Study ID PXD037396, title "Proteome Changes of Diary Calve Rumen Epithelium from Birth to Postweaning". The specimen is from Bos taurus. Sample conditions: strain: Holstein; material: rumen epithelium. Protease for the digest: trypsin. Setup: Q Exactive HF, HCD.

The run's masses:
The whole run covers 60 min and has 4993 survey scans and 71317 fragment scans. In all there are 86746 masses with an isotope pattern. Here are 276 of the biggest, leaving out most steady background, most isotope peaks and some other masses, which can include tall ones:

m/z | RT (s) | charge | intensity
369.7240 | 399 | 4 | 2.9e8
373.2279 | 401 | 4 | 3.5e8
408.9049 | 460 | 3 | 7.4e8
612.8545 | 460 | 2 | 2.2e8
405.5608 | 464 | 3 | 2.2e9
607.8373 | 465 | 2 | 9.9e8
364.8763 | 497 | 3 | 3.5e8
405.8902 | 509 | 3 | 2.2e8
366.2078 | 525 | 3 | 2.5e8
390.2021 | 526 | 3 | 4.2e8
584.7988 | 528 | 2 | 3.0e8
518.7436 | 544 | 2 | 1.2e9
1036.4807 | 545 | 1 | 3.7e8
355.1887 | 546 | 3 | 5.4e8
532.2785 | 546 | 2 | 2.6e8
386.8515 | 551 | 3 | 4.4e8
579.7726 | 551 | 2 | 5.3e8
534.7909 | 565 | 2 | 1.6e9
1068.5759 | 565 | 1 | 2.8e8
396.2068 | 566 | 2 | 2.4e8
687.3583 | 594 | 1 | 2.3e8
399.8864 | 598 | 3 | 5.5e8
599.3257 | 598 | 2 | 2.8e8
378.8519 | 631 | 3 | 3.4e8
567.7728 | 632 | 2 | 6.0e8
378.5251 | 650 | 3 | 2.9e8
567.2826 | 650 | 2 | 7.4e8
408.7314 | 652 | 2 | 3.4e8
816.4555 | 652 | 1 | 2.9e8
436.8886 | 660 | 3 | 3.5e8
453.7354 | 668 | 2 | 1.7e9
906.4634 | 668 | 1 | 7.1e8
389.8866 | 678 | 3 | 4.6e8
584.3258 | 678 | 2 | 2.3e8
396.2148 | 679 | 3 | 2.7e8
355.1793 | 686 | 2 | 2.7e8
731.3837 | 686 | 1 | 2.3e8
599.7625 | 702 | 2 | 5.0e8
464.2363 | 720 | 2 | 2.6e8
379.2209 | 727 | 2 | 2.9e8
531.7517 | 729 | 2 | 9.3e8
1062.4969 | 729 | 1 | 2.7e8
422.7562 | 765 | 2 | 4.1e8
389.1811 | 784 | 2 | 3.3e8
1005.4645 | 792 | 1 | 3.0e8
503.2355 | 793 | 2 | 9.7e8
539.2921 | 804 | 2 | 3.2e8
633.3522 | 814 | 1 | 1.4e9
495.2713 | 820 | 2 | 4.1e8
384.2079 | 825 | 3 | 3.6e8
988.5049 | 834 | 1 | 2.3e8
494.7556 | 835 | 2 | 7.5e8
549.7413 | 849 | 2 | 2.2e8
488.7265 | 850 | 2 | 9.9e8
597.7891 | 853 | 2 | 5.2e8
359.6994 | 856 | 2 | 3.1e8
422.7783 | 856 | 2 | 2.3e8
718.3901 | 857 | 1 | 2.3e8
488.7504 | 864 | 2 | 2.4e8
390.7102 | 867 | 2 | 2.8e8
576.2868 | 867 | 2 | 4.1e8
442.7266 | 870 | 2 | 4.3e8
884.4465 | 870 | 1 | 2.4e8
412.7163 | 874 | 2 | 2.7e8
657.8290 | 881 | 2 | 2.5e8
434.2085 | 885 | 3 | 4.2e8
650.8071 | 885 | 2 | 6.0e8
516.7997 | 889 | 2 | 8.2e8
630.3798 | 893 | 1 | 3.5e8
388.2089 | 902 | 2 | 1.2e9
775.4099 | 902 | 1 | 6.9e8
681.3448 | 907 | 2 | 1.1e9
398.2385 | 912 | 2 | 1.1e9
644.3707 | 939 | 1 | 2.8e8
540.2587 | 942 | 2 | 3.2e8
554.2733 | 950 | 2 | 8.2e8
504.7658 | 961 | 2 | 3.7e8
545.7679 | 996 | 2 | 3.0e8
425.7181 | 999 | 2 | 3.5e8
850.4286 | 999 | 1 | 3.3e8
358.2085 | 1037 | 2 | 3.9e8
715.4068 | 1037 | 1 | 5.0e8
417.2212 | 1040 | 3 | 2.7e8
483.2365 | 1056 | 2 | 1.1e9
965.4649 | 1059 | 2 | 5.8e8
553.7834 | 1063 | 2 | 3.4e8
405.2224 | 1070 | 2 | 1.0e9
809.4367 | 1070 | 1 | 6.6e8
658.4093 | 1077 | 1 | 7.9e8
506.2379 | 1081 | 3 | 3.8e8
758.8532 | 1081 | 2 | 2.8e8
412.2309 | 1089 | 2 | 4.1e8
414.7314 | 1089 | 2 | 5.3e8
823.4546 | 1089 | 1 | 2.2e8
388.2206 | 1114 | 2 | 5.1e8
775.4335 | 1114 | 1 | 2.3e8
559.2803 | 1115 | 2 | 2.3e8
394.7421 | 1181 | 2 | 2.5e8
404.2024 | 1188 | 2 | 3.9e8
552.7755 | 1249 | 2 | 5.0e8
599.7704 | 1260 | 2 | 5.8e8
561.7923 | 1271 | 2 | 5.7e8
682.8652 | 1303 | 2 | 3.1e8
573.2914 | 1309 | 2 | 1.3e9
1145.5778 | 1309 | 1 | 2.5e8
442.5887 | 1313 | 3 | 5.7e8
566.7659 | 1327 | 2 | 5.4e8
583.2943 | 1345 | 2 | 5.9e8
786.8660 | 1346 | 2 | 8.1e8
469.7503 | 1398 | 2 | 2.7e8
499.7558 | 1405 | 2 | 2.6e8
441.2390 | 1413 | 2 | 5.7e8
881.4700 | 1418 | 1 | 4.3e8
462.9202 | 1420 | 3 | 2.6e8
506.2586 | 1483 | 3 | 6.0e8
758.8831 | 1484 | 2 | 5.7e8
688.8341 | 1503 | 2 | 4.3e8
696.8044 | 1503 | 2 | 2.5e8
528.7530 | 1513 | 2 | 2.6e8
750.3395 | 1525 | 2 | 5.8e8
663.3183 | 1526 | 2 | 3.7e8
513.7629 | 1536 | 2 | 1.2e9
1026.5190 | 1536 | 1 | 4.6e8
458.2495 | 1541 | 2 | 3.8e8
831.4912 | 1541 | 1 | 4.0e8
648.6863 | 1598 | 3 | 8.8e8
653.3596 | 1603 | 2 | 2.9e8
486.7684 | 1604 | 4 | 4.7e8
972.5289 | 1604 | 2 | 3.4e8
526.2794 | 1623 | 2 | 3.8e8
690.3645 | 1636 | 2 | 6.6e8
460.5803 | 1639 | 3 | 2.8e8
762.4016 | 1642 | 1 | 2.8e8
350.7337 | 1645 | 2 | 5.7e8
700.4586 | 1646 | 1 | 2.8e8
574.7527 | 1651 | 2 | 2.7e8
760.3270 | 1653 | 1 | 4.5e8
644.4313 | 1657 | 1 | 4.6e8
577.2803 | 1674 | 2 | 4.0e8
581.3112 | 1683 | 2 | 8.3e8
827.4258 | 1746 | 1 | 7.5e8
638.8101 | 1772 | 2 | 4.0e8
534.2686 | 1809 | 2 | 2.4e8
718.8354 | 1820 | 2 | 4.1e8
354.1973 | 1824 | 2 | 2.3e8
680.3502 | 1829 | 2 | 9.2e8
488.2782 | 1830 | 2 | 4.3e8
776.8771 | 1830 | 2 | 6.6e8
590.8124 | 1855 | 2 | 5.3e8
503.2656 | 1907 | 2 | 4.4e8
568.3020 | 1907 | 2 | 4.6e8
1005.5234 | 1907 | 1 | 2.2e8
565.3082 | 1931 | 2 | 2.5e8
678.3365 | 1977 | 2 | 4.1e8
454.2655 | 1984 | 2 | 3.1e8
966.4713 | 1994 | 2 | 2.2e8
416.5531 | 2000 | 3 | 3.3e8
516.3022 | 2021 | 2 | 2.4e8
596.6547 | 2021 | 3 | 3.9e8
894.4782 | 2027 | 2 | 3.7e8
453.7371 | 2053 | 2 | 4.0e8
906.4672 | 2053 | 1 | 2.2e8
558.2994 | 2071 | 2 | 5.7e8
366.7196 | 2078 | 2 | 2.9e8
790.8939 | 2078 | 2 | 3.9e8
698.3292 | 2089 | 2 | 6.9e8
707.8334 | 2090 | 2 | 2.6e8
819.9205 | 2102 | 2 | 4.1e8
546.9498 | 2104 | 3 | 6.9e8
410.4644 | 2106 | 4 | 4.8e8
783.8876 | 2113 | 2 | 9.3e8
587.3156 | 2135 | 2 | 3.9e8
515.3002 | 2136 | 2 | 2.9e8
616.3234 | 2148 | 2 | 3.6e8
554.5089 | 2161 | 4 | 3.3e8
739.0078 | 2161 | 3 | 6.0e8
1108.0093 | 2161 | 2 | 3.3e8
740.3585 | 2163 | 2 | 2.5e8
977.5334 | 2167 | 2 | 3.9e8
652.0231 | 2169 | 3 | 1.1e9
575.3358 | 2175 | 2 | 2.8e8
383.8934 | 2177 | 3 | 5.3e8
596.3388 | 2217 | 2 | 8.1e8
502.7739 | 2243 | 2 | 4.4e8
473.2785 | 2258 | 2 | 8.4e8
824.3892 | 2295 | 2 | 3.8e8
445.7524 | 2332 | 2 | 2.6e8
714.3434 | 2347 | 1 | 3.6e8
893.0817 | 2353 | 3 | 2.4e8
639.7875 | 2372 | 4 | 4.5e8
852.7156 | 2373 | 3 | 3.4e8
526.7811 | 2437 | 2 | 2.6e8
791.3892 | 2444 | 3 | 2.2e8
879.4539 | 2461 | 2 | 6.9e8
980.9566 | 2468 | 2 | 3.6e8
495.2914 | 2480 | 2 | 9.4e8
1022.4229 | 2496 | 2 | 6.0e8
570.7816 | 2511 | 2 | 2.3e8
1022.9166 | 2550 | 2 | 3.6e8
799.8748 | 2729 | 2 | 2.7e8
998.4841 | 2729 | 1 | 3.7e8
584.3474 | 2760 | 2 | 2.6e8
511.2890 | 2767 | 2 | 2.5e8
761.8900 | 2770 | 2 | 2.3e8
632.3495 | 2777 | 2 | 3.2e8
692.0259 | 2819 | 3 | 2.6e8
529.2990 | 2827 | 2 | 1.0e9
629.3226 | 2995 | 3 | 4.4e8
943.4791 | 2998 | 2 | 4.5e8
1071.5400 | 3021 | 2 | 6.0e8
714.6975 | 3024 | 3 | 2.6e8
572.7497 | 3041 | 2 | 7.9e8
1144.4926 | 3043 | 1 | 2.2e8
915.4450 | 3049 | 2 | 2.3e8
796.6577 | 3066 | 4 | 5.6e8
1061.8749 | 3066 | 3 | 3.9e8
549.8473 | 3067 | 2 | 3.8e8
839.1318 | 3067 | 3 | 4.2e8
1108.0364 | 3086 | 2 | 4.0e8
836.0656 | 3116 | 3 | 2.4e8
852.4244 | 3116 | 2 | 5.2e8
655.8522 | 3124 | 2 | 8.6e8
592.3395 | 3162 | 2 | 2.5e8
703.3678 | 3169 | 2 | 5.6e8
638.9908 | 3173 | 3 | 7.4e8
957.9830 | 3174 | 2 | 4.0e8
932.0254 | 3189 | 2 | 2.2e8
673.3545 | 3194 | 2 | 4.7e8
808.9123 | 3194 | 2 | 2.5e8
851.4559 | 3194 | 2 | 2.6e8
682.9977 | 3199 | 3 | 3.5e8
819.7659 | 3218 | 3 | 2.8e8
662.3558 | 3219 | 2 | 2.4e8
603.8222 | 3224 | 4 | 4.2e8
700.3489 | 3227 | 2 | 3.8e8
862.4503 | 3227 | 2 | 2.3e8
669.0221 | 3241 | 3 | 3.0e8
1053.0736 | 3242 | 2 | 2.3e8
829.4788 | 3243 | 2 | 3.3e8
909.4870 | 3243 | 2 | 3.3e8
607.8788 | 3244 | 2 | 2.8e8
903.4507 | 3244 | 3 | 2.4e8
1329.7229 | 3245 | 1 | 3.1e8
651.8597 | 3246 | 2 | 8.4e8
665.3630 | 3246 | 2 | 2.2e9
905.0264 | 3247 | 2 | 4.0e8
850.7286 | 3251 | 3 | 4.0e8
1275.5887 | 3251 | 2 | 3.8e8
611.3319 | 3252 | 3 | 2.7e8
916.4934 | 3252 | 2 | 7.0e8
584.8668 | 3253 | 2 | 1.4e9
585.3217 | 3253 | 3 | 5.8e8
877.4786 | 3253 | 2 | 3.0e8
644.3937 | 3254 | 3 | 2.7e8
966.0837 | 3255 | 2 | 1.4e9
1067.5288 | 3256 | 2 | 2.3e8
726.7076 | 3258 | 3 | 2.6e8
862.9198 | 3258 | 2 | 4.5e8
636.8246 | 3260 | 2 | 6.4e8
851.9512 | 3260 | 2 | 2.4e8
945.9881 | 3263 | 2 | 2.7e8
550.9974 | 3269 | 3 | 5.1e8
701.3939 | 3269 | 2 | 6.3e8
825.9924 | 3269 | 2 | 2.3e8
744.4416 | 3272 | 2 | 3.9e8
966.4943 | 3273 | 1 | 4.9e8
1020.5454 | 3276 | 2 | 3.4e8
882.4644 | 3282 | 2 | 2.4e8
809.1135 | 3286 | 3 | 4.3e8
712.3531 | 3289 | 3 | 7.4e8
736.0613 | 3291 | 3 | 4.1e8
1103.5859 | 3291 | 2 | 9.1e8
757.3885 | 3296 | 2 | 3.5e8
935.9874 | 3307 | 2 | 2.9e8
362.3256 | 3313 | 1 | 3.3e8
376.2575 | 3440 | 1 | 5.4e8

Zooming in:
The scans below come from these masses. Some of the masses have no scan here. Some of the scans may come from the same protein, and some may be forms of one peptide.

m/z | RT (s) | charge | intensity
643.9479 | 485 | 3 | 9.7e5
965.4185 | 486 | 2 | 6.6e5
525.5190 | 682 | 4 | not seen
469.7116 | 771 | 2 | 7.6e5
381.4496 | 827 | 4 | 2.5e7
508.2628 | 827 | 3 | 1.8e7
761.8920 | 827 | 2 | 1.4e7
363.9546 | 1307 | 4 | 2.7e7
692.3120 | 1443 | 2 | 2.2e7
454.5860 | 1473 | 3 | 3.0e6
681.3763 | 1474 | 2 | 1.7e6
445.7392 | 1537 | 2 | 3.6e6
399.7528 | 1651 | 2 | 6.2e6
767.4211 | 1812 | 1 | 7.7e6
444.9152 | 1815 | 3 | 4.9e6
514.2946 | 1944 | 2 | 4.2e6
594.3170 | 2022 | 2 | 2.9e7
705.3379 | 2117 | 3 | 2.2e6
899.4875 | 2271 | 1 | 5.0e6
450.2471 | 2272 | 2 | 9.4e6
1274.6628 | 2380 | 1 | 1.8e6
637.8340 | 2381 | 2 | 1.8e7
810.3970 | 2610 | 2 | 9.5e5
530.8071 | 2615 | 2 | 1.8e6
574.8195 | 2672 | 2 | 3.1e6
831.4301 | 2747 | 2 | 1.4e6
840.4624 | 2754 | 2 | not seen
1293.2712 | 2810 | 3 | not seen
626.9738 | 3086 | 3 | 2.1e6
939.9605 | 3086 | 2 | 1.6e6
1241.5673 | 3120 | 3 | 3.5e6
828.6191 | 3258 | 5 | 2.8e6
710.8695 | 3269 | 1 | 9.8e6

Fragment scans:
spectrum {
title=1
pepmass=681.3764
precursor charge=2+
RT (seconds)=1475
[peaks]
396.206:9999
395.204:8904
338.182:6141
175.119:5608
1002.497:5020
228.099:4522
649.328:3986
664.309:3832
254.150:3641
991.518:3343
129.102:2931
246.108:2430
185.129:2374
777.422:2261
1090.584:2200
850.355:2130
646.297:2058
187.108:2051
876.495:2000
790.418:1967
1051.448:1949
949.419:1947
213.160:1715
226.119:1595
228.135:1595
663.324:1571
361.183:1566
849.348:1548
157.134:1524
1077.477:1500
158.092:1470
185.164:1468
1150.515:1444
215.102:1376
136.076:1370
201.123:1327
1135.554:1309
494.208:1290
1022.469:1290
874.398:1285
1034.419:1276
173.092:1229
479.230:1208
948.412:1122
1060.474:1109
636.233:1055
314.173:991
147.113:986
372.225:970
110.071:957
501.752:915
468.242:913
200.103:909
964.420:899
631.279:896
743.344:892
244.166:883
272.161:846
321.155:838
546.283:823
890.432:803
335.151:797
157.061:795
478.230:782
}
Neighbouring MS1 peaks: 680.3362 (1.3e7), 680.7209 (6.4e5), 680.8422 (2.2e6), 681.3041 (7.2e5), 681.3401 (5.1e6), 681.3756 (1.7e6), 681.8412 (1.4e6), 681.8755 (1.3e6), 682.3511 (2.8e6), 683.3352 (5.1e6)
Assigned peaks:
y1 +R 175.12
y2 +Y 338.18
y5 +PVD 649.33
y6 +K 777.42
y7 +V 876.50
y8 +D 991.52
y9 +V 1090.58
b2 +AT 173.09
b3 +V 272.16
y1-NH3 158.09
y2-NH3 321.16
b3-H2O 254.15
b5-H2O 468.24
a3 244.17
internal VVD 314.17
imm Y 136.08
Best candidate: ATVVDVKPVDYR, probability 99%
Source protein: Replication protein A subunit (RPA1, Q0VCV0)

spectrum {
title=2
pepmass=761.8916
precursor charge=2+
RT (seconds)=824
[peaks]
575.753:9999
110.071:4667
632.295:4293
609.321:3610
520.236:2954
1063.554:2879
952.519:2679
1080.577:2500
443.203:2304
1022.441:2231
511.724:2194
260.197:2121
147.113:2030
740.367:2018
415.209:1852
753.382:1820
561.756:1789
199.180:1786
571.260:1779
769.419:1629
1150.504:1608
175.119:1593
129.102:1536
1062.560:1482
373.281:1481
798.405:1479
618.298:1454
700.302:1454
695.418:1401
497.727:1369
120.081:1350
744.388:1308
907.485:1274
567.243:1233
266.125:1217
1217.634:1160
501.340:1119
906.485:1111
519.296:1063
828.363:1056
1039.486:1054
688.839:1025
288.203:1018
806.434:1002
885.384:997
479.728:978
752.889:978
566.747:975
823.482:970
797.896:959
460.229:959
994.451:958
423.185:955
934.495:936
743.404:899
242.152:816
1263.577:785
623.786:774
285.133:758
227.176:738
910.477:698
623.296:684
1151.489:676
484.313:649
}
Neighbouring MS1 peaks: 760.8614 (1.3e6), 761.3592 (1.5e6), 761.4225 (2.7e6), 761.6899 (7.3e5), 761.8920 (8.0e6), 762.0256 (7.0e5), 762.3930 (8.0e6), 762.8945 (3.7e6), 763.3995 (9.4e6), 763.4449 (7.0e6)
Assigned peaks:
y1 +K 147.11
y2 +L 260.20
y3 +L 373.28
y4 +Q 501.34
y6 +GH 695.42
y7 +Q 823.48
y8 +E 952.52
y9 +Q 1080.58
y10 +H 1217.63
y10++ 609.32
b4 443.20
b5 +Q 571.26
b6 +E 700.30
b7 +Q 828.36
b8 +G 885.38
b9 +H 1022.44
b9++ 511.72
b10 +Q 1150.50
b10++ 575.75
b11 +L 1263.58
b11++ 632.30
b12++ +L 688.84
y1-H2O 129.10
y4-NH3 484.31
y9-H2O 1062.56
y9-NH3 1063.55
b10-H2O++ 566.75
b10-NH3++ 567.24
b11-H2O++ 623.30
b11-NH3++ 623.79
a4 415.21
a9 994.45
p-H2O++ 752.89
p-NH3++ 753.38
internal LL-CO 199.18
internal LL 227.18
internal HQ 266.13
internal FH 285.13
imm H 110.07
imm F 120.08
Best candidate: TGFHQEQGHQLLK, probability 99%
Source protein: Thiopurine S-methyltransferase (TPMT, Q17QQ2)

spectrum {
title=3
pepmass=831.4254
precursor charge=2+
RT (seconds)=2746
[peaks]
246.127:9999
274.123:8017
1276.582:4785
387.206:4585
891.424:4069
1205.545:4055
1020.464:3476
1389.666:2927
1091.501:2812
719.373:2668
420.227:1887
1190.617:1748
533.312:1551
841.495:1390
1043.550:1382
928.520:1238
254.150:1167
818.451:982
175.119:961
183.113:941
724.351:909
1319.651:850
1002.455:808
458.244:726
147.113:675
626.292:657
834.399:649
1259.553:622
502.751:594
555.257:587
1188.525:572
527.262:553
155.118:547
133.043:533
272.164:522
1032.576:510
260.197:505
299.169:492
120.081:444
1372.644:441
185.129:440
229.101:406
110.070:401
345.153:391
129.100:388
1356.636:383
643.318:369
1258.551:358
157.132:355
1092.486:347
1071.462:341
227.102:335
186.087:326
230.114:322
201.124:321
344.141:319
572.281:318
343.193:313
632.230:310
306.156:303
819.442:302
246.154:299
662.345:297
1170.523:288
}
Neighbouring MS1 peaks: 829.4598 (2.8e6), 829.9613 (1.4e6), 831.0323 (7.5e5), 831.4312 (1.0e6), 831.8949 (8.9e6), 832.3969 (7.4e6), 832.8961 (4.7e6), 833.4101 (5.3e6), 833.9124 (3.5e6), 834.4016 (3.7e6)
Assigned peaks:
y1 +R 175.12
y2 +A 246.15
y8 841.50
y9 +S 928.52
y10 +D 1043.55
y11 +F 1190.62
y12 +E 1319.65
b3 +GTI 272.16
b4 +A 343.19
b3-H2O 254.15
imm F 120.08
Best candidate: GTIAEFDSPSNLIAAR, probability 90%
Source protein: Multidrug resistance-associated protein 1 (ABCC3, F1N3Y6)
Probable second peptide in the scan: C(cam)LLANAEGDGELC(cam)IK (2+, m/z 831.89): y1 147.11, y2 260.20, b2 274.12, b3 387.21, y3 420.23, b4 458.24, y4 533.31, b5 572.28, b6 643.32, y6 719.37, y7 834.40, y8 891.42, y9 1020.46, y10 1091.50, y11 1205.55, y12 1276.58, y13 1389.67

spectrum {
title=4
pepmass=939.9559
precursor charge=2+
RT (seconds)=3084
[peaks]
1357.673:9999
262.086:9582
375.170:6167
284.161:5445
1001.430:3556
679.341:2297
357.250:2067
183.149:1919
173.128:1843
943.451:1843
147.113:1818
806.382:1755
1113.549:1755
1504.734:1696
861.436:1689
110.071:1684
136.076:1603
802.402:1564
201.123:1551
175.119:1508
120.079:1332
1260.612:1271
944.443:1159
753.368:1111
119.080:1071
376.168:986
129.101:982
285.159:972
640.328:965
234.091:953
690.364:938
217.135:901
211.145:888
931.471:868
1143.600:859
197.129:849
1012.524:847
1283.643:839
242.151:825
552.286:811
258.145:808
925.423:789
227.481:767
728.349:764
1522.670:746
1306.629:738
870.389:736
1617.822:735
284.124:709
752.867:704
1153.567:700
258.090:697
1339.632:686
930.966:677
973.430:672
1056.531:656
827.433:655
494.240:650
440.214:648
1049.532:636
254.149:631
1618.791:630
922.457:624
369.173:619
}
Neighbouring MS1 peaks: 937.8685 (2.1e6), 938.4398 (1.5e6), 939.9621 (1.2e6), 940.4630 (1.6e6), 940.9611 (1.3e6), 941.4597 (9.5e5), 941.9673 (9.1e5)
Assigned peaks:
y1 +K 147.11
y3 +PI 357.25
y7 806.38
y8 +H 943.45
y9 +L 1056.53
y10 +G 1113.55
y11 +F 1260.61
y12 +P 1357.67
y12++ 679.34
y13 +F 1504.73
y13++ 752.87
y14 +L 1617.82
b2 +TC(cam) 262.09
b3 +L 375.17
b13 1522.67
y1-H2O 129.10
y8-H2O 925.42
a2 234.09
p-H2O++ 930.97
internal PI-CO 183.15
internal PI 211.15
imm H 110.07
imm F 120.08
y13++ isotope 753.37
p-H2O++ isotope 931.47
Best candidate: TC(cam)LFPFGLHC(cam)TGMPIK, probability 99%
Source protein: Leucine--tRNA ligase, cytoplasmic (LARS1, A0A3S5ZPT9)

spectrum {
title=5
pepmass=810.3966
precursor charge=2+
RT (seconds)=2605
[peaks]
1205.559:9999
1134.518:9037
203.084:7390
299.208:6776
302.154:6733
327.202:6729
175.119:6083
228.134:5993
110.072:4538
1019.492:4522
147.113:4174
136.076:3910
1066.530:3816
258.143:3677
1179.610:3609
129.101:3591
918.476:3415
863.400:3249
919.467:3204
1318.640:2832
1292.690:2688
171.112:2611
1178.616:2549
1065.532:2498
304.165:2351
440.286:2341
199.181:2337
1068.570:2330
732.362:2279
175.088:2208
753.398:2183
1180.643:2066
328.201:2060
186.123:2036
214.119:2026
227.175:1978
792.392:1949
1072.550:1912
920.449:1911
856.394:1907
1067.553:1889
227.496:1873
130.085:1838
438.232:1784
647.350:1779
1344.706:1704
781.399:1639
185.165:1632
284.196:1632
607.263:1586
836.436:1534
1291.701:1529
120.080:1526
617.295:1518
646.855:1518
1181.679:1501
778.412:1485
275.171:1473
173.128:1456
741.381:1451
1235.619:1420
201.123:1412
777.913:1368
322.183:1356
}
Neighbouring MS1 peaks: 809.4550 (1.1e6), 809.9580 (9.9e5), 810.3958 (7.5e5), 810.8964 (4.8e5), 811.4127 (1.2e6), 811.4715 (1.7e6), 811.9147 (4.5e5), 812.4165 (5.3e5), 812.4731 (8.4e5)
Assigned peaks:
y1 +R 175.12
y6 732.36
y7 +M 863.40
y9 +GV 1019.49
y10 +N(deam) 1134.52
y11 +A 1205.56
y12 +L 1318.64
b2 +MA 203.08
b3 +V 302.15
a2 175.09
internal AVL 284.20
Best candidate: MAVLAN(deam)GVMNSLQDR, probability 99%
Source protein: ADP-ribosylation factor GTPase-activating protein 2 (ARFGAP2, A1L520)

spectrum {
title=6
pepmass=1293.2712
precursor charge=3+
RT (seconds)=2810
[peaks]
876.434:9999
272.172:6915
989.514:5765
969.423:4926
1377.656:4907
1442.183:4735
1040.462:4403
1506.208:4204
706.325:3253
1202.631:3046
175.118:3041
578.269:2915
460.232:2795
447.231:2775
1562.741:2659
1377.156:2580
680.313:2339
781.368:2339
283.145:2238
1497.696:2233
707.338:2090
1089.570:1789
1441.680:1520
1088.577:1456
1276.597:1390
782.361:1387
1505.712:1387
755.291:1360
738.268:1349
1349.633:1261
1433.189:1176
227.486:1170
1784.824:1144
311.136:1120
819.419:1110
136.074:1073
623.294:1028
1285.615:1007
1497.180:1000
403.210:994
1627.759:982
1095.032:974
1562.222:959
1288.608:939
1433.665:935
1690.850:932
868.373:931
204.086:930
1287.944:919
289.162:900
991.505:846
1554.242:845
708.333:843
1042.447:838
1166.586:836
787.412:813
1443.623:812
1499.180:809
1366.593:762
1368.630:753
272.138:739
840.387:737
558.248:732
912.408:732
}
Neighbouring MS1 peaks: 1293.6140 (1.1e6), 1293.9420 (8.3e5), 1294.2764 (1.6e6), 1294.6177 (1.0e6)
Assigned peaks:
y1 +R 175.12
y2 +P 272.17
y3 +M 403.21
y4 +G 460.23
y5 +Y 623.29
y6 +G 680.31
y7 +T 781.37
y8 +M 912.41
y9 +G 969.42
y10 +A 1040.46
y27++ 1377.16
y28++ +E 1441.68
y29++ +Q 1505.71
b2 +YF 311.14
b6 755.29
b7 +L 868.37
b23++ 1276.60
y14-NH3 1366.59
y27-NH3++ 1368.63
y28-NH3++ 1433.19
y29-NH3++ 1497.18
b6-NH3 738.27
a2 283.15
a7 840.39
imm Y 136.07
y27++ isotope 1377.66
y28++ isotope 1442.18
y29++ isotope 1506.21
Best candidate: YFSDNQLQEGKN(deam)VIGLQMGTNRGASQAGMTGYGMPR, probability 40%; YFSDNQLQEGKNVIGLQMGTN(deam)RGASQAGMTGYGMPR, probability 25%; YFSDNQLQEGKNVIGLQ(deam)MGTNRGASQAGMTGYGMPR, probability 10%; YFSDNQLQEGKNVIGLQMGTNRGASQ(deam)AGMTGYGMPR, probability 10%; other, probability 15%
The fragments leave the site open.
Source protein: Transgelin-2 (TAGLN2, Q5E9F5)

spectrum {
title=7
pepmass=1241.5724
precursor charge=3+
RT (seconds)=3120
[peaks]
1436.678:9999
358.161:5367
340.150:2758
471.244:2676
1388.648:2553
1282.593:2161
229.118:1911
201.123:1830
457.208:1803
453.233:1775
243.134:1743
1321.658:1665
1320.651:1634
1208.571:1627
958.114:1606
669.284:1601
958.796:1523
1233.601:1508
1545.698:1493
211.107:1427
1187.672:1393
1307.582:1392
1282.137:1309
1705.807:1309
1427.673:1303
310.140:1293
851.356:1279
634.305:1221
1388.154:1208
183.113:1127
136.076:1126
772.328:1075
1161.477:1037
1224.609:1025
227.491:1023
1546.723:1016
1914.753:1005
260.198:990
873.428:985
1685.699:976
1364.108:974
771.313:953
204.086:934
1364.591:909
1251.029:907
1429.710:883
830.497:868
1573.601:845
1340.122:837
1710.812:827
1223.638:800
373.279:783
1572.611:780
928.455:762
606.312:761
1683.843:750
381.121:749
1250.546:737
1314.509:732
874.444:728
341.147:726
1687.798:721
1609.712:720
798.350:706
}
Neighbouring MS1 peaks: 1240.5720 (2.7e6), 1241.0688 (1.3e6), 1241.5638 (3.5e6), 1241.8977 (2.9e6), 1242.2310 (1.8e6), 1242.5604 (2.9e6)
Assigned peaks:
y2 +IK 260.20
y3 +I 373.28
y7 830.50
y10 +NDK 1187.67
y20++ 1208.57
y23++ +PDF 1388.15
y24++ +P 1436.68
b2 +EV 229.12
b3 +E 358.16
b4 +L 471.24
b5 +Y 634.31
b7 +GC(cam) 851.36
b11 1307.58
y24-H2O++ 1427.67
b2-H2O 211.11
b3-H2O 340.15
b4-H2O 453.23
a2 201.12
a5 606.31
internal EL 243.13
internal PPD 310.14
internal YGC(cam) 381.12
internal PPDF 457.21
internal PPDFPD 669.28
imm Y 136.08
y23++ isotope 1388.65
Best candidate: EVELYGC(cam)PPDFPDEEEEEEEINDKTENIIIK, probability 90%
Source protein: Leucine--tRNA ligase, cytoplasmic (LARS1, A0A3S5ZPT9)

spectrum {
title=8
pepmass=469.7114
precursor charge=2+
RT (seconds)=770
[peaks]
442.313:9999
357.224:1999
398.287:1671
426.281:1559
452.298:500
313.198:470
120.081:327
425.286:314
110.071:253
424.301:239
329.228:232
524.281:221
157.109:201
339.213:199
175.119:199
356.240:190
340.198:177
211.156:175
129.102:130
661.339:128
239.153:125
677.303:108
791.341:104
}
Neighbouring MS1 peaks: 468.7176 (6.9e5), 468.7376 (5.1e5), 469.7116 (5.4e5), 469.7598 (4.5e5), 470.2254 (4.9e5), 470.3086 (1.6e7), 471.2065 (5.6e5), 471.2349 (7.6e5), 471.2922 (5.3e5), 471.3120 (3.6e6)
Assigned peaks:
y1 +R 175.12
y5 677.30
y6 +N 791.34
y1-H2O 157.11
imm F 120.08
Best candidate: FNENQMR, probability 90%
Source protein: 1-acylglycerol-3-phosphate O-acyltransferase 5 (AGPAT5, A0A3S5ZPU2)

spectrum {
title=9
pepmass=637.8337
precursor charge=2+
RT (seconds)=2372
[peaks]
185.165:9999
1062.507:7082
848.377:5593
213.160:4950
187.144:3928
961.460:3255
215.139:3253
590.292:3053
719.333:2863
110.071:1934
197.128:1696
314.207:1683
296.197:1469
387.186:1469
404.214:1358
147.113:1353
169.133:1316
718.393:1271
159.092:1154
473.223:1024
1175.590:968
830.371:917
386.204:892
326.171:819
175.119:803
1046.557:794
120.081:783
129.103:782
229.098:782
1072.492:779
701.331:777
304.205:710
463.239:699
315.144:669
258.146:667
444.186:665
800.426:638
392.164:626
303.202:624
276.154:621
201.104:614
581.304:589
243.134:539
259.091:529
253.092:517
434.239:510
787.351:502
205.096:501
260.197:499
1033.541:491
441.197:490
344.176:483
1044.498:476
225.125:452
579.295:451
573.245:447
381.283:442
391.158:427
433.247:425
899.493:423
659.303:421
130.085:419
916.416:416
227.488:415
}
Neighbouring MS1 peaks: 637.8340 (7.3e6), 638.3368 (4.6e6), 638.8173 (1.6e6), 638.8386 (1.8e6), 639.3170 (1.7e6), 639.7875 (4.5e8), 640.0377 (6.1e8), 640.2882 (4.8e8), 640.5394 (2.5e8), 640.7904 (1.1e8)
Assigned peaks:
y1 +K 147.11
y2 +E 276.15
y3 +Q 404.21
y4 +W 590.29
y5 +E 719.33
y6 +E 848.38
y7 +L 961.46
y8 +T 1062.51
y9 +L 1175.59
b2 +VL 213.16
b3 +T 314.21
y1-H2O 129.10
y1-NH3 130.09
y2-H2O 258.15
y3-H2O 386.20
y3-NH3 387.19
y5-H2O 701.33
y6-H2O 830.37
y8-H2O 1044.50
y9-H2O++ 579.30
b3-H2O 296.20
a2 185.17
internal LT-CO 187.14
internal LT-H2O 197.13
internal LT 215.14
internal LE-H2O 225.13
internal LE 243.13
internal EE 259.09
internal WQ 315.14
internal EWQ 444.19
internal TLEE 473.22
imm W 159.09
Best candidate: VLTLEEWQEK, probability 99%
Source protein: Thiopurine S-methyltransferase (TPMT, Q17QQ2)

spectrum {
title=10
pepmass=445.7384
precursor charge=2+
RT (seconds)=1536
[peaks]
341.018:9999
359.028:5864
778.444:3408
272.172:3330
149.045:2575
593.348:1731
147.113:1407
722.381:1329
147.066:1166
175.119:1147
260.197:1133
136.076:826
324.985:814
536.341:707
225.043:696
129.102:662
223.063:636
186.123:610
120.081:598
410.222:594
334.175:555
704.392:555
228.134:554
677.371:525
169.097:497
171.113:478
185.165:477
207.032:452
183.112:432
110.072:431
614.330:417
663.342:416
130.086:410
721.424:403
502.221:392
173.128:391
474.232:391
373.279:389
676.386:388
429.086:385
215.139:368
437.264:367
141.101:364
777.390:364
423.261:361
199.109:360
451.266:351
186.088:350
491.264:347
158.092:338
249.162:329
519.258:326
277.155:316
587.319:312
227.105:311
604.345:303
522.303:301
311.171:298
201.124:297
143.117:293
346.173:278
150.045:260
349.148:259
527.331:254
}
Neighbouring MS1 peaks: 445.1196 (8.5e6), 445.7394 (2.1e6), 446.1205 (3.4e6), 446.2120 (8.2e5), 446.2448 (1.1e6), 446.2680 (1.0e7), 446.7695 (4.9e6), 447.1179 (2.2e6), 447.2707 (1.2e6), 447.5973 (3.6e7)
Assigned peaks:
y1 +R 175.12
y4 +SFL 522.30
y6 +EA 722.38
y7++ +P 410.22
b2 +AP 169.10
y1-NH3 158.09
a2 141.10
imm F 120.08
Best candidate: APEASFLR, probability 90%
Source protein: Multidrug resistance-associated protein 1 (ABCC3, F1N3Y6)
Probable second peptide in the scan: IGQGYLIK (2+, m/z 446.27): y1 147.11, b2 171.11, y2 260.20, y3 373.28, b5 519.26, y4 536.34, y6 721.42, y7 778.44

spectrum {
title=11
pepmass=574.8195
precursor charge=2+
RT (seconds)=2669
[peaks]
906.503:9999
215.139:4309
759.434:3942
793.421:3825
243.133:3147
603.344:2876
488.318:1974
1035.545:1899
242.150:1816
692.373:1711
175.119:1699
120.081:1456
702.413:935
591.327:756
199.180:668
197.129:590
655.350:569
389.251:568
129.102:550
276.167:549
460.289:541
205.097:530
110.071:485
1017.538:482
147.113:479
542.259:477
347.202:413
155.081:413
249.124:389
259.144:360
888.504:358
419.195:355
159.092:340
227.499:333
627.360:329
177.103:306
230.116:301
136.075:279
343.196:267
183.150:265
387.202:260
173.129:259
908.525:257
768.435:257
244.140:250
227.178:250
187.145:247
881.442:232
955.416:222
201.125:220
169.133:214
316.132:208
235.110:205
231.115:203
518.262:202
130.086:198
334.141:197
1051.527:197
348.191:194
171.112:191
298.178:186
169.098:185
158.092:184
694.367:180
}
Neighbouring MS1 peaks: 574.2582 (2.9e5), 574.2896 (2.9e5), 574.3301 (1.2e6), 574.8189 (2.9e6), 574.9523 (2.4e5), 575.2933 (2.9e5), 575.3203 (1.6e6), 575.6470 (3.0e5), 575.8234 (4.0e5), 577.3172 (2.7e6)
Assigned peaks:
y1 +R 175.12
y2 +T 276.17
y3 +I 389.25
y4 +V 488.32
y5 +D 603.34
y6 +V 702.41
y7 +G 759.43
y8 +F 906.50
y9 +E 1035.55
b2 +IE 243.13
y1-NH3 158.09
y6-NH3++ 343.20
y9-H2O 1017.54
a2 215.14
internal FG-CO 177.10
internal FG 205.10
internal EFG 334.14
internal FGVD 419.20
imm F 120.08
Best candidate: IEFGVDVITR, probability 99%
Source protein: Phosphoribosylaminoimidazole carboxylase (PAICS, F1MN04)
Probable second peptide in the scan: GAILTTMLATR (2+, m/z 574.33): b3 242.15, y3 347.20, y4 460.29, y5 591.33, y6 692.37, y7 793.42

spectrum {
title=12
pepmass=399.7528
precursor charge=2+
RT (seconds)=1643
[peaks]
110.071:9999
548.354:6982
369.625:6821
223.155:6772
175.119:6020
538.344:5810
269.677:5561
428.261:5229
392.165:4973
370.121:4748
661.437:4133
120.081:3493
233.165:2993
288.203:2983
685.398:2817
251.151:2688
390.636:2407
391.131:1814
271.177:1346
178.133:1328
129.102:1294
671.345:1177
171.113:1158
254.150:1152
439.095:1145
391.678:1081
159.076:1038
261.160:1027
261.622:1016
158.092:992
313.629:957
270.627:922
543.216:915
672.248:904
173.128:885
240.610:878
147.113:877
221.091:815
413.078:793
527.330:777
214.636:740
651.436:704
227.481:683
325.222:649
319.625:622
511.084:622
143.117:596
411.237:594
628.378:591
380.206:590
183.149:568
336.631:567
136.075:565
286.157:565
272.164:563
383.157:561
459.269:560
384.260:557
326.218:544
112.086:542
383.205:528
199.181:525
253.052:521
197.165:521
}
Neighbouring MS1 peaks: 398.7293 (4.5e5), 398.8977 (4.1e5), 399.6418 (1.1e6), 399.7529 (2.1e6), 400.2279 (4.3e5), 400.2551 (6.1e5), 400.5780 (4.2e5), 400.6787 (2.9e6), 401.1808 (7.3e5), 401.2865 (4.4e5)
Assigned peaks:
y1 +R 175.12
y2 +L 288.20
y5 +PSR 628.38
y6 +G 685.40
b2 +LG 171.11
y1-NH3 158.09
y2-NH3 271.18
a2 143.12
imm R-NH3 112.09
Best candidate: LGPSRLR, probability 60%; AVSPRLR, probability 20%; VARSPLR, probability 5%
More than one peptide fits the precursor and some of the fragments.
Source protein: NALCN channel auxiliary factor 1 (NALF1, A4IFM1), if the peptide is right

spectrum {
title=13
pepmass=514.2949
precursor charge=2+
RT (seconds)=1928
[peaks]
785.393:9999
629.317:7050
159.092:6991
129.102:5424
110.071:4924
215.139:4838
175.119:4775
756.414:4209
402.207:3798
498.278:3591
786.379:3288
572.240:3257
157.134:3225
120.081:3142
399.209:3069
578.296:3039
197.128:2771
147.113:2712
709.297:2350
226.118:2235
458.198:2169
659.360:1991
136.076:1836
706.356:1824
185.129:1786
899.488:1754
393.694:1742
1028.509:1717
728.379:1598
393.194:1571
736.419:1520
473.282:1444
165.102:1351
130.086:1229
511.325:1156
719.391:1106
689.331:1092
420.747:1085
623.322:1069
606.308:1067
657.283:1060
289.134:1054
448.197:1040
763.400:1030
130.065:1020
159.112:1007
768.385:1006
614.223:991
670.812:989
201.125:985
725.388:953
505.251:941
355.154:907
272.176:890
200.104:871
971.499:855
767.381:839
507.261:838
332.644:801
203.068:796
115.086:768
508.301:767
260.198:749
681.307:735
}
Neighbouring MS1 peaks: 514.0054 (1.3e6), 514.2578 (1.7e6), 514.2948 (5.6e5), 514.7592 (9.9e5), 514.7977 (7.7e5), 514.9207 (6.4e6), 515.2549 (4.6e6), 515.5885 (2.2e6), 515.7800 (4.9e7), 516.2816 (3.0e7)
Assigned peaks:
y1 +K 147.11
y2 +L 260.20
y6 736.42
y7 +Y 899.49
b6 768.39
y1-H2O 129.10
y1-NH3 130.09
y5-NH3 606.31
y6-NH3 719.39
imm F 120.08
imm Y 136.08
Best candidate: KYLDTFLK, probability 90%
Source protein: Thiopurine S-methyltransferase (TPMT, Q17QQ2)

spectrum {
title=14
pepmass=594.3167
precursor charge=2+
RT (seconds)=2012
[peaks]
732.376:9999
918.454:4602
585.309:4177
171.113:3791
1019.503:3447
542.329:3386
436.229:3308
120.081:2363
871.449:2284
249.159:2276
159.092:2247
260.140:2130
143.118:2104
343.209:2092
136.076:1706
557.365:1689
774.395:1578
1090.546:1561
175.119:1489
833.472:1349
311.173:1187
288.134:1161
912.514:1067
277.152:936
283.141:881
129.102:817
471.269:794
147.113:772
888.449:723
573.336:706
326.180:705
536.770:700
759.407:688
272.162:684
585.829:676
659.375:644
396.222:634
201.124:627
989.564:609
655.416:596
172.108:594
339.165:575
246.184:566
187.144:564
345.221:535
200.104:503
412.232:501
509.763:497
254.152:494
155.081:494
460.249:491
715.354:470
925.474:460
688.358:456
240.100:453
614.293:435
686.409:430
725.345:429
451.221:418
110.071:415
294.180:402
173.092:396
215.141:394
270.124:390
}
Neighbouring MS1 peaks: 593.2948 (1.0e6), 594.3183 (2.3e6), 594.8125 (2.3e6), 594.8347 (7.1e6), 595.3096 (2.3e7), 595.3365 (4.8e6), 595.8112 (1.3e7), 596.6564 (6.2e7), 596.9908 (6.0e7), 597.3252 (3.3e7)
Assigned peaks: none
Best candidate: unknown

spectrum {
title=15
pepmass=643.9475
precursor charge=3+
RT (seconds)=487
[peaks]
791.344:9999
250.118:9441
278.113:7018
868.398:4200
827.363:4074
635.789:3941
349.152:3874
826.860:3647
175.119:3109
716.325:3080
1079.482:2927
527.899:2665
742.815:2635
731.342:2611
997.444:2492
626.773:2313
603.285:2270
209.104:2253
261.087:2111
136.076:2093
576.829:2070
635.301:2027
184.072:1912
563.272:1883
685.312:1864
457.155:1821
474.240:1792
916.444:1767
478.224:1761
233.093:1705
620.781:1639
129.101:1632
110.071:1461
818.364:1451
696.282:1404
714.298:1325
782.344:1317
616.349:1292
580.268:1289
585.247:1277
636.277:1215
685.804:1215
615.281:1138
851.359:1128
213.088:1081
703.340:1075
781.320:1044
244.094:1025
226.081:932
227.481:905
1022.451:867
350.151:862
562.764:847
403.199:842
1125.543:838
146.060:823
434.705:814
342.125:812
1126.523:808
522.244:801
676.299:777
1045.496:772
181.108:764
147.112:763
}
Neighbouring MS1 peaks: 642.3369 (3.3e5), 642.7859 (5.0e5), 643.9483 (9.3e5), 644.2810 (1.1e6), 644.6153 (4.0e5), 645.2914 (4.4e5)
Assigned peaks:
y1 +R 175.12
y3 +NN 403.20
y4 +A 474.24
y5 +E 603.29
y6 +Q 731.34
y7 +H 868.40
y7++ 434.71
y8 +E 997.44
y9 +K 1125.54
y9++ 563.27
y10++ +D 620.78
y11++ +E 685.31
y12++ +D 742.82
y13++ +P 791.34
y13+++ 527.90
y14++ +A 826.86
b2 +NY 278.11
b3 +A 349.15
y7-NH3 851.36
y11-H2O++ 676.30
y13-H2O++ 782.34
y14-NH3++ 818.36
b2-NH3 261.09
a2 250.12
internal PD 213.09
internal PDED 457.16
internal PDEDK 585.25
internal PDEDKE 714.30
imm H 110.07
imm Y 136.08
y14++ isotope 827.36
Best candidate: NYAPDEDKEHQEANNR, probability 99%
Source protein: Multidrug resistance-associated protein 1 (ABCC3, F1N3Y6)

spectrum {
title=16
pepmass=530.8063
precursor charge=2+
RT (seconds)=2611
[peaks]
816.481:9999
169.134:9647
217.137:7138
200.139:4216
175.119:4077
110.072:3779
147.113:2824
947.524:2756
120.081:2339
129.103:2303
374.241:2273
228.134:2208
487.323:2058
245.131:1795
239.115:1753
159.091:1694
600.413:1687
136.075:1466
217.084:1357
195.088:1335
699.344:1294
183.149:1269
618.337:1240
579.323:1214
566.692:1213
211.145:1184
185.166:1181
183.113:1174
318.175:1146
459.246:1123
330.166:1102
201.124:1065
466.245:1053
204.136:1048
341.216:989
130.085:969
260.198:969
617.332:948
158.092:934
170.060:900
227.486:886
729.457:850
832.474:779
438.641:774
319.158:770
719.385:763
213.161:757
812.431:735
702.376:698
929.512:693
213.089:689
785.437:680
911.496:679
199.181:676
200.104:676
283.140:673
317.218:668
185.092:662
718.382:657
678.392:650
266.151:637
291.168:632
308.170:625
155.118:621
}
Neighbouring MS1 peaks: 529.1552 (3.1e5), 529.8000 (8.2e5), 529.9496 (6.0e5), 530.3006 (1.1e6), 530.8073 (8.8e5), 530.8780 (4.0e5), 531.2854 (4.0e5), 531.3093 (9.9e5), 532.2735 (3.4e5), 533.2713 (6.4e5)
Assigned peaks:
y1 +K 147.11
y2 +I 260.20
y3 +G 317.22
y4 +G 374.24
y5 +L 487.32
y6 +I 600.41
y7 +E 729.46
y8 +S 816.48
y9 +M 947.52
b2 +LM 245.13
y1-H2O 129.10
y1-NH3 130.09
y9-H2O 929.51
a2 217.14
internal LGG 228.13
internal SEI 330.17
Best candidate: LMSEILGGIK, probability 99%
Source protein: Multidrug resistance-associated protein 1 (ABCC3, F1N3Y6)

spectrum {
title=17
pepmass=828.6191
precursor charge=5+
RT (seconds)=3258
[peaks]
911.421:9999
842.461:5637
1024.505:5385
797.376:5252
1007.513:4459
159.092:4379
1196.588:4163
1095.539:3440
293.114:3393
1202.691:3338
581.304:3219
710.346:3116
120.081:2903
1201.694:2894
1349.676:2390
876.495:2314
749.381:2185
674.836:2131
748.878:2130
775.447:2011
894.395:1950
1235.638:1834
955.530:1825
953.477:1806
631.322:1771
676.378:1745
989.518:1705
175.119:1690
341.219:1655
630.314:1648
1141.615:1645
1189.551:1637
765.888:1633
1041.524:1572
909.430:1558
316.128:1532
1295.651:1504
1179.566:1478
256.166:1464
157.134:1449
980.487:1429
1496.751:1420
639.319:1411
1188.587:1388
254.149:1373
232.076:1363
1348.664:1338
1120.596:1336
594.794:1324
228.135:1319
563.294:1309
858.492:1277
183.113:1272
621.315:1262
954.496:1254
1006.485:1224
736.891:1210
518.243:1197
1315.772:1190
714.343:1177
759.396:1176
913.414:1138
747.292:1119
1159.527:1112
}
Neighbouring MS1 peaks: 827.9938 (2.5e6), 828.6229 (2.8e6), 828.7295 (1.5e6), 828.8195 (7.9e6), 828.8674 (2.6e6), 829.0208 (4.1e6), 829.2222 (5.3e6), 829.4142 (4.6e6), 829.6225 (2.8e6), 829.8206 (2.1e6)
Assigned peaks:
y1 +R 175.12
y5 581.30
y6 +E 710.35
y7 +S 797.38
y8 +N 911.42
y9 +L 1024.51
y10 +A 1095.54
y11 +T 1196.59
y12 +V 1295.65
b3 +AAL 256.17
b7 676.38
b8 +V 775.45
b9 +T 876.50
b12 +MLD 1235.64
b13 +N 1349.68
b14 +F 1496.75
b14++ 748.88
y5-H2O 563.29
y8-NH3 894.40
y9-H2O 1006.49
y11-NH3 1179.57
y12-H2O++ 639.32
y13-H2O++ 674.84
b9-H2O 858.49
b10-H2O 989.52
internal NL 228.14
imm F 120.08
b14++ isotope 749.38
Best candidate: AALPSHVVTMLDNFPTNLHPMSQLSAAVTALNSESTFAR, probability 90%
Source protein: Citrate synthase, mitochondrial (CS, Q29RK1)

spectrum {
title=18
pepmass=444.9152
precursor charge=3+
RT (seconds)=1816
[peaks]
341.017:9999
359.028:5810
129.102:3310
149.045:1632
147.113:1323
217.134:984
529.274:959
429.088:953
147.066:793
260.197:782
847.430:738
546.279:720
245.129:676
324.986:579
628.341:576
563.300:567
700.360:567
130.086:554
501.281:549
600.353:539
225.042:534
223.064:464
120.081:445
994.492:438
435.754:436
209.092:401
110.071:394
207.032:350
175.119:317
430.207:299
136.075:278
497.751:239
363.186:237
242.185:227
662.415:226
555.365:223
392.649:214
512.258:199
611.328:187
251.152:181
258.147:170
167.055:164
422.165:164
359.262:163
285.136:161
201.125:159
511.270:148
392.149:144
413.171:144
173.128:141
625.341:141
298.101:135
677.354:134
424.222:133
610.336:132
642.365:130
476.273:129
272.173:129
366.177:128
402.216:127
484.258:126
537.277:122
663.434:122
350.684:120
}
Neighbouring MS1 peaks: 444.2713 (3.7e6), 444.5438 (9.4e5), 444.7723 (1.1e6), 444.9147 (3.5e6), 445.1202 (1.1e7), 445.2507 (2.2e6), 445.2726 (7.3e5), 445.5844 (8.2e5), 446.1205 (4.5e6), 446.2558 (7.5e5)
Assigned peaks:
y1 +K 147.11
y3 +SE 363.19
y4 +L 476.27
y5 +S 563.30
y6 +H 700.36
y6++ 350.68
y7 +F 847.43
y7++ 424.22
y8 +F 994.49
y8++ 497.75
y9++ +P 546.28
y10++ +K 610.34
b2 +IK 242.19
y1-H2O 129.10
y1-NH3 130.09
y2-H2O 258.15
y9-H2O++ 537.28
imm H 110.07
imm F 120.08
Best candidate: IKPFFHSLSEK, probability 99%
Source protein: Thioredoxin (TXN, O97680)

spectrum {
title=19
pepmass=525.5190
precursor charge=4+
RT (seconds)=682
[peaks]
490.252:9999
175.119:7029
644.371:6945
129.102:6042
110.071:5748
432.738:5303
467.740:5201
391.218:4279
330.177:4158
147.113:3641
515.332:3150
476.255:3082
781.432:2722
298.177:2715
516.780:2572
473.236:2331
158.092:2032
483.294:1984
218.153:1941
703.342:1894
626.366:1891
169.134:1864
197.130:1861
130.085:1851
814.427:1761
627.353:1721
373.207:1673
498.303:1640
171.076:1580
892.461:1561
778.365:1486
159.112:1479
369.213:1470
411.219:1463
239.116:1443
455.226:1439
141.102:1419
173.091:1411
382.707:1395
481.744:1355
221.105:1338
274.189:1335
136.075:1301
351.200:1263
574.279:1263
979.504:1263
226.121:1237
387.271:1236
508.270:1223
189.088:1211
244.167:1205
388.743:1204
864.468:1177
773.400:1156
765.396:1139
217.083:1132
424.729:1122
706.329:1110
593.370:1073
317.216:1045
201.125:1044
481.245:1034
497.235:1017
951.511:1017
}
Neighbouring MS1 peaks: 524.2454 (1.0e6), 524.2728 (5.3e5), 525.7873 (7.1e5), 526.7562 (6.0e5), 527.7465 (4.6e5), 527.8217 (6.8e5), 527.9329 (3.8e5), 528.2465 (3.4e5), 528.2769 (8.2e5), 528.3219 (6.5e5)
Assigned peaks:
y1 +K 147.11
y2 +A 218.15
y3 +V 317.22
y3++ 159.11
y5 +IY 593.37
y13++ 765.40
b2 +TD 217.08
b3++ +K 173.09
b4 +Q 473.24
b12++ 703.34
y1-H2O 129.10
y1-NH3 130.09
y2-NH3 201.13
b4-H2O 455.23
b7-H2O 778.37
a2 189.09
imm H 110.07
imm Y 136.08
Best candidate: TDKQPPEKPSHC(cam)TIYVAK, probability 99%
Source protein: Leucine--tRNA ligase, cytoplasmic (LARS1, A0A3S5ZPT9)

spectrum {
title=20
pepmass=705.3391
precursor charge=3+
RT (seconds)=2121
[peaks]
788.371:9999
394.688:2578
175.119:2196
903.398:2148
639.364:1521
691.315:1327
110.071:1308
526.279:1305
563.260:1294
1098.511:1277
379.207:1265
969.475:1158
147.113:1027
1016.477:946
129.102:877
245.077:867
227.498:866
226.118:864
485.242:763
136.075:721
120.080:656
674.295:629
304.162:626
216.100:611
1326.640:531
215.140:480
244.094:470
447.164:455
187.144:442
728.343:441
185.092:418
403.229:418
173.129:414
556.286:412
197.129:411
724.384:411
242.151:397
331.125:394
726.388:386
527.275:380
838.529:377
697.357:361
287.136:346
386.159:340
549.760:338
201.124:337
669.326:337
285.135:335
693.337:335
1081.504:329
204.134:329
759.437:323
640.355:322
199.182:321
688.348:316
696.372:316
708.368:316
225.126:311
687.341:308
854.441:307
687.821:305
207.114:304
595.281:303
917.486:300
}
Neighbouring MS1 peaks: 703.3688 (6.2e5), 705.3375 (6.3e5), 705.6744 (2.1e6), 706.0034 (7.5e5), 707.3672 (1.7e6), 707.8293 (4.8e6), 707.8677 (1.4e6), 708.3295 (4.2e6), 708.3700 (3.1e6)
Assigned peaks:
y1 +R 175.12
y2 +E 304.16
y3 +V 403.23
y4 +C(cam) 563.26
y5 +Q 691.32
y6 +P 788.37
y6++ 394.69
y7 +D 903.40
y8 +L 1016.48
b2 +IQ 242.15
b3 +H 379.21
b4 +F 526.28
b5 +L 639.36
b6 +S 726.39
b7 +Q 854.44
b8 +D 969.48
b8++ 485.24
b9 +E 1098.51
b9++ 549.76
b11 +LD 1326.64
y2-NH3 287.14
y5-NH3 674.30
b2-NH3 225.13
b9-NH3 1081.50
internal LS-CO 173.13
internal LS 201.12
internal SQ 216.10
internal PQ 226.12
internal QD 244.09
internal DE 245.08
internal HF 285.14
internal SQD 331.13
imm H 110.07
imm F 120.08
Best candidate: IQHFLSQDELDPQC(cam)VER, probability 99%
Source protein: Multidrug resistance-associated protein 1 (ABCC3, F1N3Y6)

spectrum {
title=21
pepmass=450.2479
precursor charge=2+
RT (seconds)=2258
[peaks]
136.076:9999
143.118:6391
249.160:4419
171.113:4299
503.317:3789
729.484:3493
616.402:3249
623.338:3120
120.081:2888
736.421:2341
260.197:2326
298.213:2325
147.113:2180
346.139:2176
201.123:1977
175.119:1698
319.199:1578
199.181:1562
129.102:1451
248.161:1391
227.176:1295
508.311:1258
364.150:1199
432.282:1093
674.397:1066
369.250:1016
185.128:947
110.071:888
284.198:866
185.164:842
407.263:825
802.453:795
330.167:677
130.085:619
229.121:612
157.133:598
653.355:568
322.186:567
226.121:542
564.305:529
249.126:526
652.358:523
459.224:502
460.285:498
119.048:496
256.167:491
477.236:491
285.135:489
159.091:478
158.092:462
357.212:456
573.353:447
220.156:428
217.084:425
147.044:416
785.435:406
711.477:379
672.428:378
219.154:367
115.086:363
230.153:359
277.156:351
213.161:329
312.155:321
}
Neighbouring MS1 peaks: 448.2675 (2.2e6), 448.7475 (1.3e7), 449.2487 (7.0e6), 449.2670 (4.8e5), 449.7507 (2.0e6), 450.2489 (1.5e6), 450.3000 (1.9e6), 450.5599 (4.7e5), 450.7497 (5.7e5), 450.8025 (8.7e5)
Against scan 13, this peptide measures about 128.09 Da lighter. Shared peaks include that scan's y1, y2 and y6.
Assigned peaks:
y1 +K 147.11
y2 +L 260.20
y3 +F 407.26
y4 +T 508.31
y5 +D 623.34
y6 +L 736.42
b2 +YL 277.16
y1-H2O 129.10
y1-NH3 130.09
a2 249.16
internal LDT-H2O 312.16
internal LDT 330.17
internal DTF-H2O 346.14
internal DTF 364.15
internal LDTF 477.24
imm F 120.08
imm Y 136.08
Best candidate: YLDTFLK, probability 99%
Source protein: Thiopurine S-methyltransferase (TPMT, Q17QQ2)
Probable second peptide in the scan: AVLLALATK (2+, m/z 450.30): b2 171.11, y2 248.16, b3 284.20, y3 319.20, y4 432.28, y5 503.32, y6 616.40, y7 729.48

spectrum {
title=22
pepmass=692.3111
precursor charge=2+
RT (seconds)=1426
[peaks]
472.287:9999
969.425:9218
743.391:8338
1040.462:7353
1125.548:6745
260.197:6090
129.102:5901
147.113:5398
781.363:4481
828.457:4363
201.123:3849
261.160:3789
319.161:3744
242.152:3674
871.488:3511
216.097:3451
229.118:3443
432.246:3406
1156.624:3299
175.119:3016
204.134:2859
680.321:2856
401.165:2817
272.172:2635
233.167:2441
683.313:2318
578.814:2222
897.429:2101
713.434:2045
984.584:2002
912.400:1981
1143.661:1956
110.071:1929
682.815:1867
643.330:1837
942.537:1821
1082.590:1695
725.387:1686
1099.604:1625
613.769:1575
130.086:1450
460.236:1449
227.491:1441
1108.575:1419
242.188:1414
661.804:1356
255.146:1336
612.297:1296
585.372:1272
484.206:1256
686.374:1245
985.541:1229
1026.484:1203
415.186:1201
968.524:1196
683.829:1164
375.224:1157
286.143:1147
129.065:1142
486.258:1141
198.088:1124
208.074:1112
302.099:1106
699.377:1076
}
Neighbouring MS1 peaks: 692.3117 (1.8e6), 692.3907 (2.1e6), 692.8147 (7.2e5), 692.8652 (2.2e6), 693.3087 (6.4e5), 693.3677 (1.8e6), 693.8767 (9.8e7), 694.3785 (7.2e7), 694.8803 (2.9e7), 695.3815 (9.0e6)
Assigned peaks:
y1 +R 175.12
y2 +P 272.17
y4 +GM 460.24
y6 +GY 680.32
y7 +T 781.36
y8 +M 912.40
y9 +G 969.43
y10 +A 1040.46
b2 +GA 129.07
b3 +S 216.10
y2-NH3 255.15
b3-H2O 198.09
Best candidate: GASQAGMTGYGMPR, probability 99%
Source protein: Transgelin-2 (TAGLN2, Q5E9F5) (or a close relative)

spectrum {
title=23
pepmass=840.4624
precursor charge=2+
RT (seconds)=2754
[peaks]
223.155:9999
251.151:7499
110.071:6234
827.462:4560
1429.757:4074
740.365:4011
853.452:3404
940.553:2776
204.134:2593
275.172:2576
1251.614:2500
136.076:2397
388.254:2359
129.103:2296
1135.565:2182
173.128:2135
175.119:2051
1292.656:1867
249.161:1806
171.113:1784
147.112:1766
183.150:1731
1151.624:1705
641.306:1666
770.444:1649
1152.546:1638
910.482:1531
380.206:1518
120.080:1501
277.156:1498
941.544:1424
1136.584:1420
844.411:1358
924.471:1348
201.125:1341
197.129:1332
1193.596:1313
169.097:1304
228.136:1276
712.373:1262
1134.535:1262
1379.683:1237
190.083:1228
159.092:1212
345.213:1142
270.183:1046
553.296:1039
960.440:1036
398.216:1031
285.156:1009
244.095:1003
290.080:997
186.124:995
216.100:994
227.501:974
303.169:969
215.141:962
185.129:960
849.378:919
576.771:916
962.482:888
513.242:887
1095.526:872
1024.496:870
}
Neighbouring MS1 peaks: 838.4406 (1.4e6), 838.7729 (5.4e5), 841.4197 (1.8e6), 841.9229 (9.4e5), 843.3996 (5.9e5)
Assigned peaks:
y1 +K 147.11
y2 +G 204.13
y3 +A 275.17
y4 +L 388.25
y8 770.44
y9 +G 827.46
y10 +I 940.55
y14 1429.76
b2 +HI 251.15
b3 +F 398.22
b4 +D 513.24
b5 +Q 641.31
b6 +V 740.37
b7 +I 853.45
b8 +G 910.48
b10 +PE 1136.58
b11 +G 1193.60
b12 +V 1292.66
y1-H2O 129.10
y2-H2O 186.12
b3-H2O 380.21
a2 223.16
a6 712.37
internal IG 171.11
internal LA 185.13
internal QV 228.14
internal VIG 270.18
imm H 110.07
imm F 120.08
Best candidate: HIFDQVIGPEGVLAGK, probability 99%
Source protein: Multidrug resistance-associated protein 1 (ABCC3, F1N3Y6)

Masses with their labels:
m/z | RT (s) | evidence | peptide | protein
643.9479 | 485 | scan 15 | NYAPDEDKEHQEANNR | ABCC3
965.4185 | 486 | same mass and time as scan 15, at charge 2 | NYAPDEDKEHQEANNR | ABCC3
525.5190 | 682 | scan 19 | TDKQPPEKPSHC(cam)TIYVAK | LARS1
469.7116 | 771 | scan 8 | FNENQMR | AGPAT5
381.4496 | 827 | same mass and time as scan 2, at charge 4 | TGFHQEQGHQLLK | TPMT
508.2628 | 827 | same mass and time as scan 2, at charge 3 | TGFHQEQGHQLLK | TPMT
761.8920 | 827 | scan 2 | TGFHQEQGHQLLK | TPMT
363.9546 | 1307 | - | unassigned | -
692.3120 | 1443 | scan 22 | GASQAGMTGYGMPR | TAGLN2 (or a close relative)
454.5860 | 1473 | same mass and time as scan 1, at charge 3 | ATVVDVKPVDYR | RPA1
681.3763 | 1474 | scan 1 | ATVVDVKPVDYR | RPA1
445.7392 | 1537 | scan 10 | APEASFLR | ABCC3
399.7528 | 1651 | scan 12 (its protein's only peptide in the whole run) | LGPSRLR (uncertain) | NALF1, if the peptide is right (rests on one peptide)
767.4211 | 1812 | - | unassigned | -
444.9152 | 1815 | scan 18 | IKPFFHSLSEK | TXN
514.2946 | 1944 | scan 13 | KYLDTFLK | TPMT
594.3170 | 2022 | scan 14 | unassigned | -
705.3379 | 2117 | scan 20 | IQHFLSQDELDPQC(cam)VER | ABCC3
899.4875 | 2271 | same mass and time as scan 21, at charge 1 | YLDTFLK | TPMT
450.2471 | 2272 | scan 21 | YLDTFLK | TPMT
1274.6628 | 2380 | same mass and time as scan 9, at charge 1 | VLTLEEWQEK | TPMT
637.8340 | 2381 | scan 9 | VLTLEEWQEK | TPMT
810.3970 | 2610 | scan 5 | MAVLAN(deam)GVMNSLQDR | ARFGAP2
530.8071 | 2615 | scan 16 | LMSEILGGIK | ABCC3
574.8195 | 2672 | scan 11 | IEFGVDVITR | PAICS
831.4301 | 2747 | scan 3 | GTIAEFDSPSNLIAAR | ABCC3
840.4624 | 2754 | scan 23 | HIFDQVIGPEGVLAGK | ABCC3
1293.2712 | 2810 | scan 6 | YFSDNQLQEGKN(deam)VIGLQMGTNRGASQAGMTGYGMPR (site uncertain) | TAGLN2
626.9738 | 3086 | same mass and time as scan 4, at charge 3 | TC(cam)LFPFGLHC(cam)TGMPIK | LARS1
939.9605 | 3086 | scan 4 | TC(cam)LFPFGLHC(cam)TGMPIK | LARS1
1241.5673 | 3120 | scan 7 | EVELYGC(cam)PPDFPDEEEEEEEINDKTENIIIK | LARS1
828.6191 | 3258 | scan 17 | AALPSHVVTMLDNFPTNLHPMSQLSAAVTALNSESTFAR | CS
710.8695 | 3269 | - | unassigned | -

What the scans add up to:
- Scans 2, 9, 13 and 21: 4 peptides of Thiopurine S-methyltransferase (TPMT, Q17QQ2). These scans cover residues 23-32 and 38-58 of its 245 residues.
- Scans 3, 10, 15, 16, 20 and 23: 6 peptides of Multidrug resistance-associated protein 1 (ABCC3, F1N3Y6). These scans cover residues 294-301, 490-499, 602-618, 788-803, 851-866 and 1501-1516 of its 1529 residues.
- Scans 4, 7 and 19: 3 peptides of Leucine--tRNA ligase, cytoplasmic (LARS1, A0A3S5ZPT9). These scans cover residues 83-98, 107-137 and 925-942 of its 1176 residues.
- Scans 6 and 22: 2 peptides of Transgelin-2 (TAGLN2, Q5E9F5). These scans cover residues 161-196 of its 199 residues. 1 of the peptides could also come from a close relative.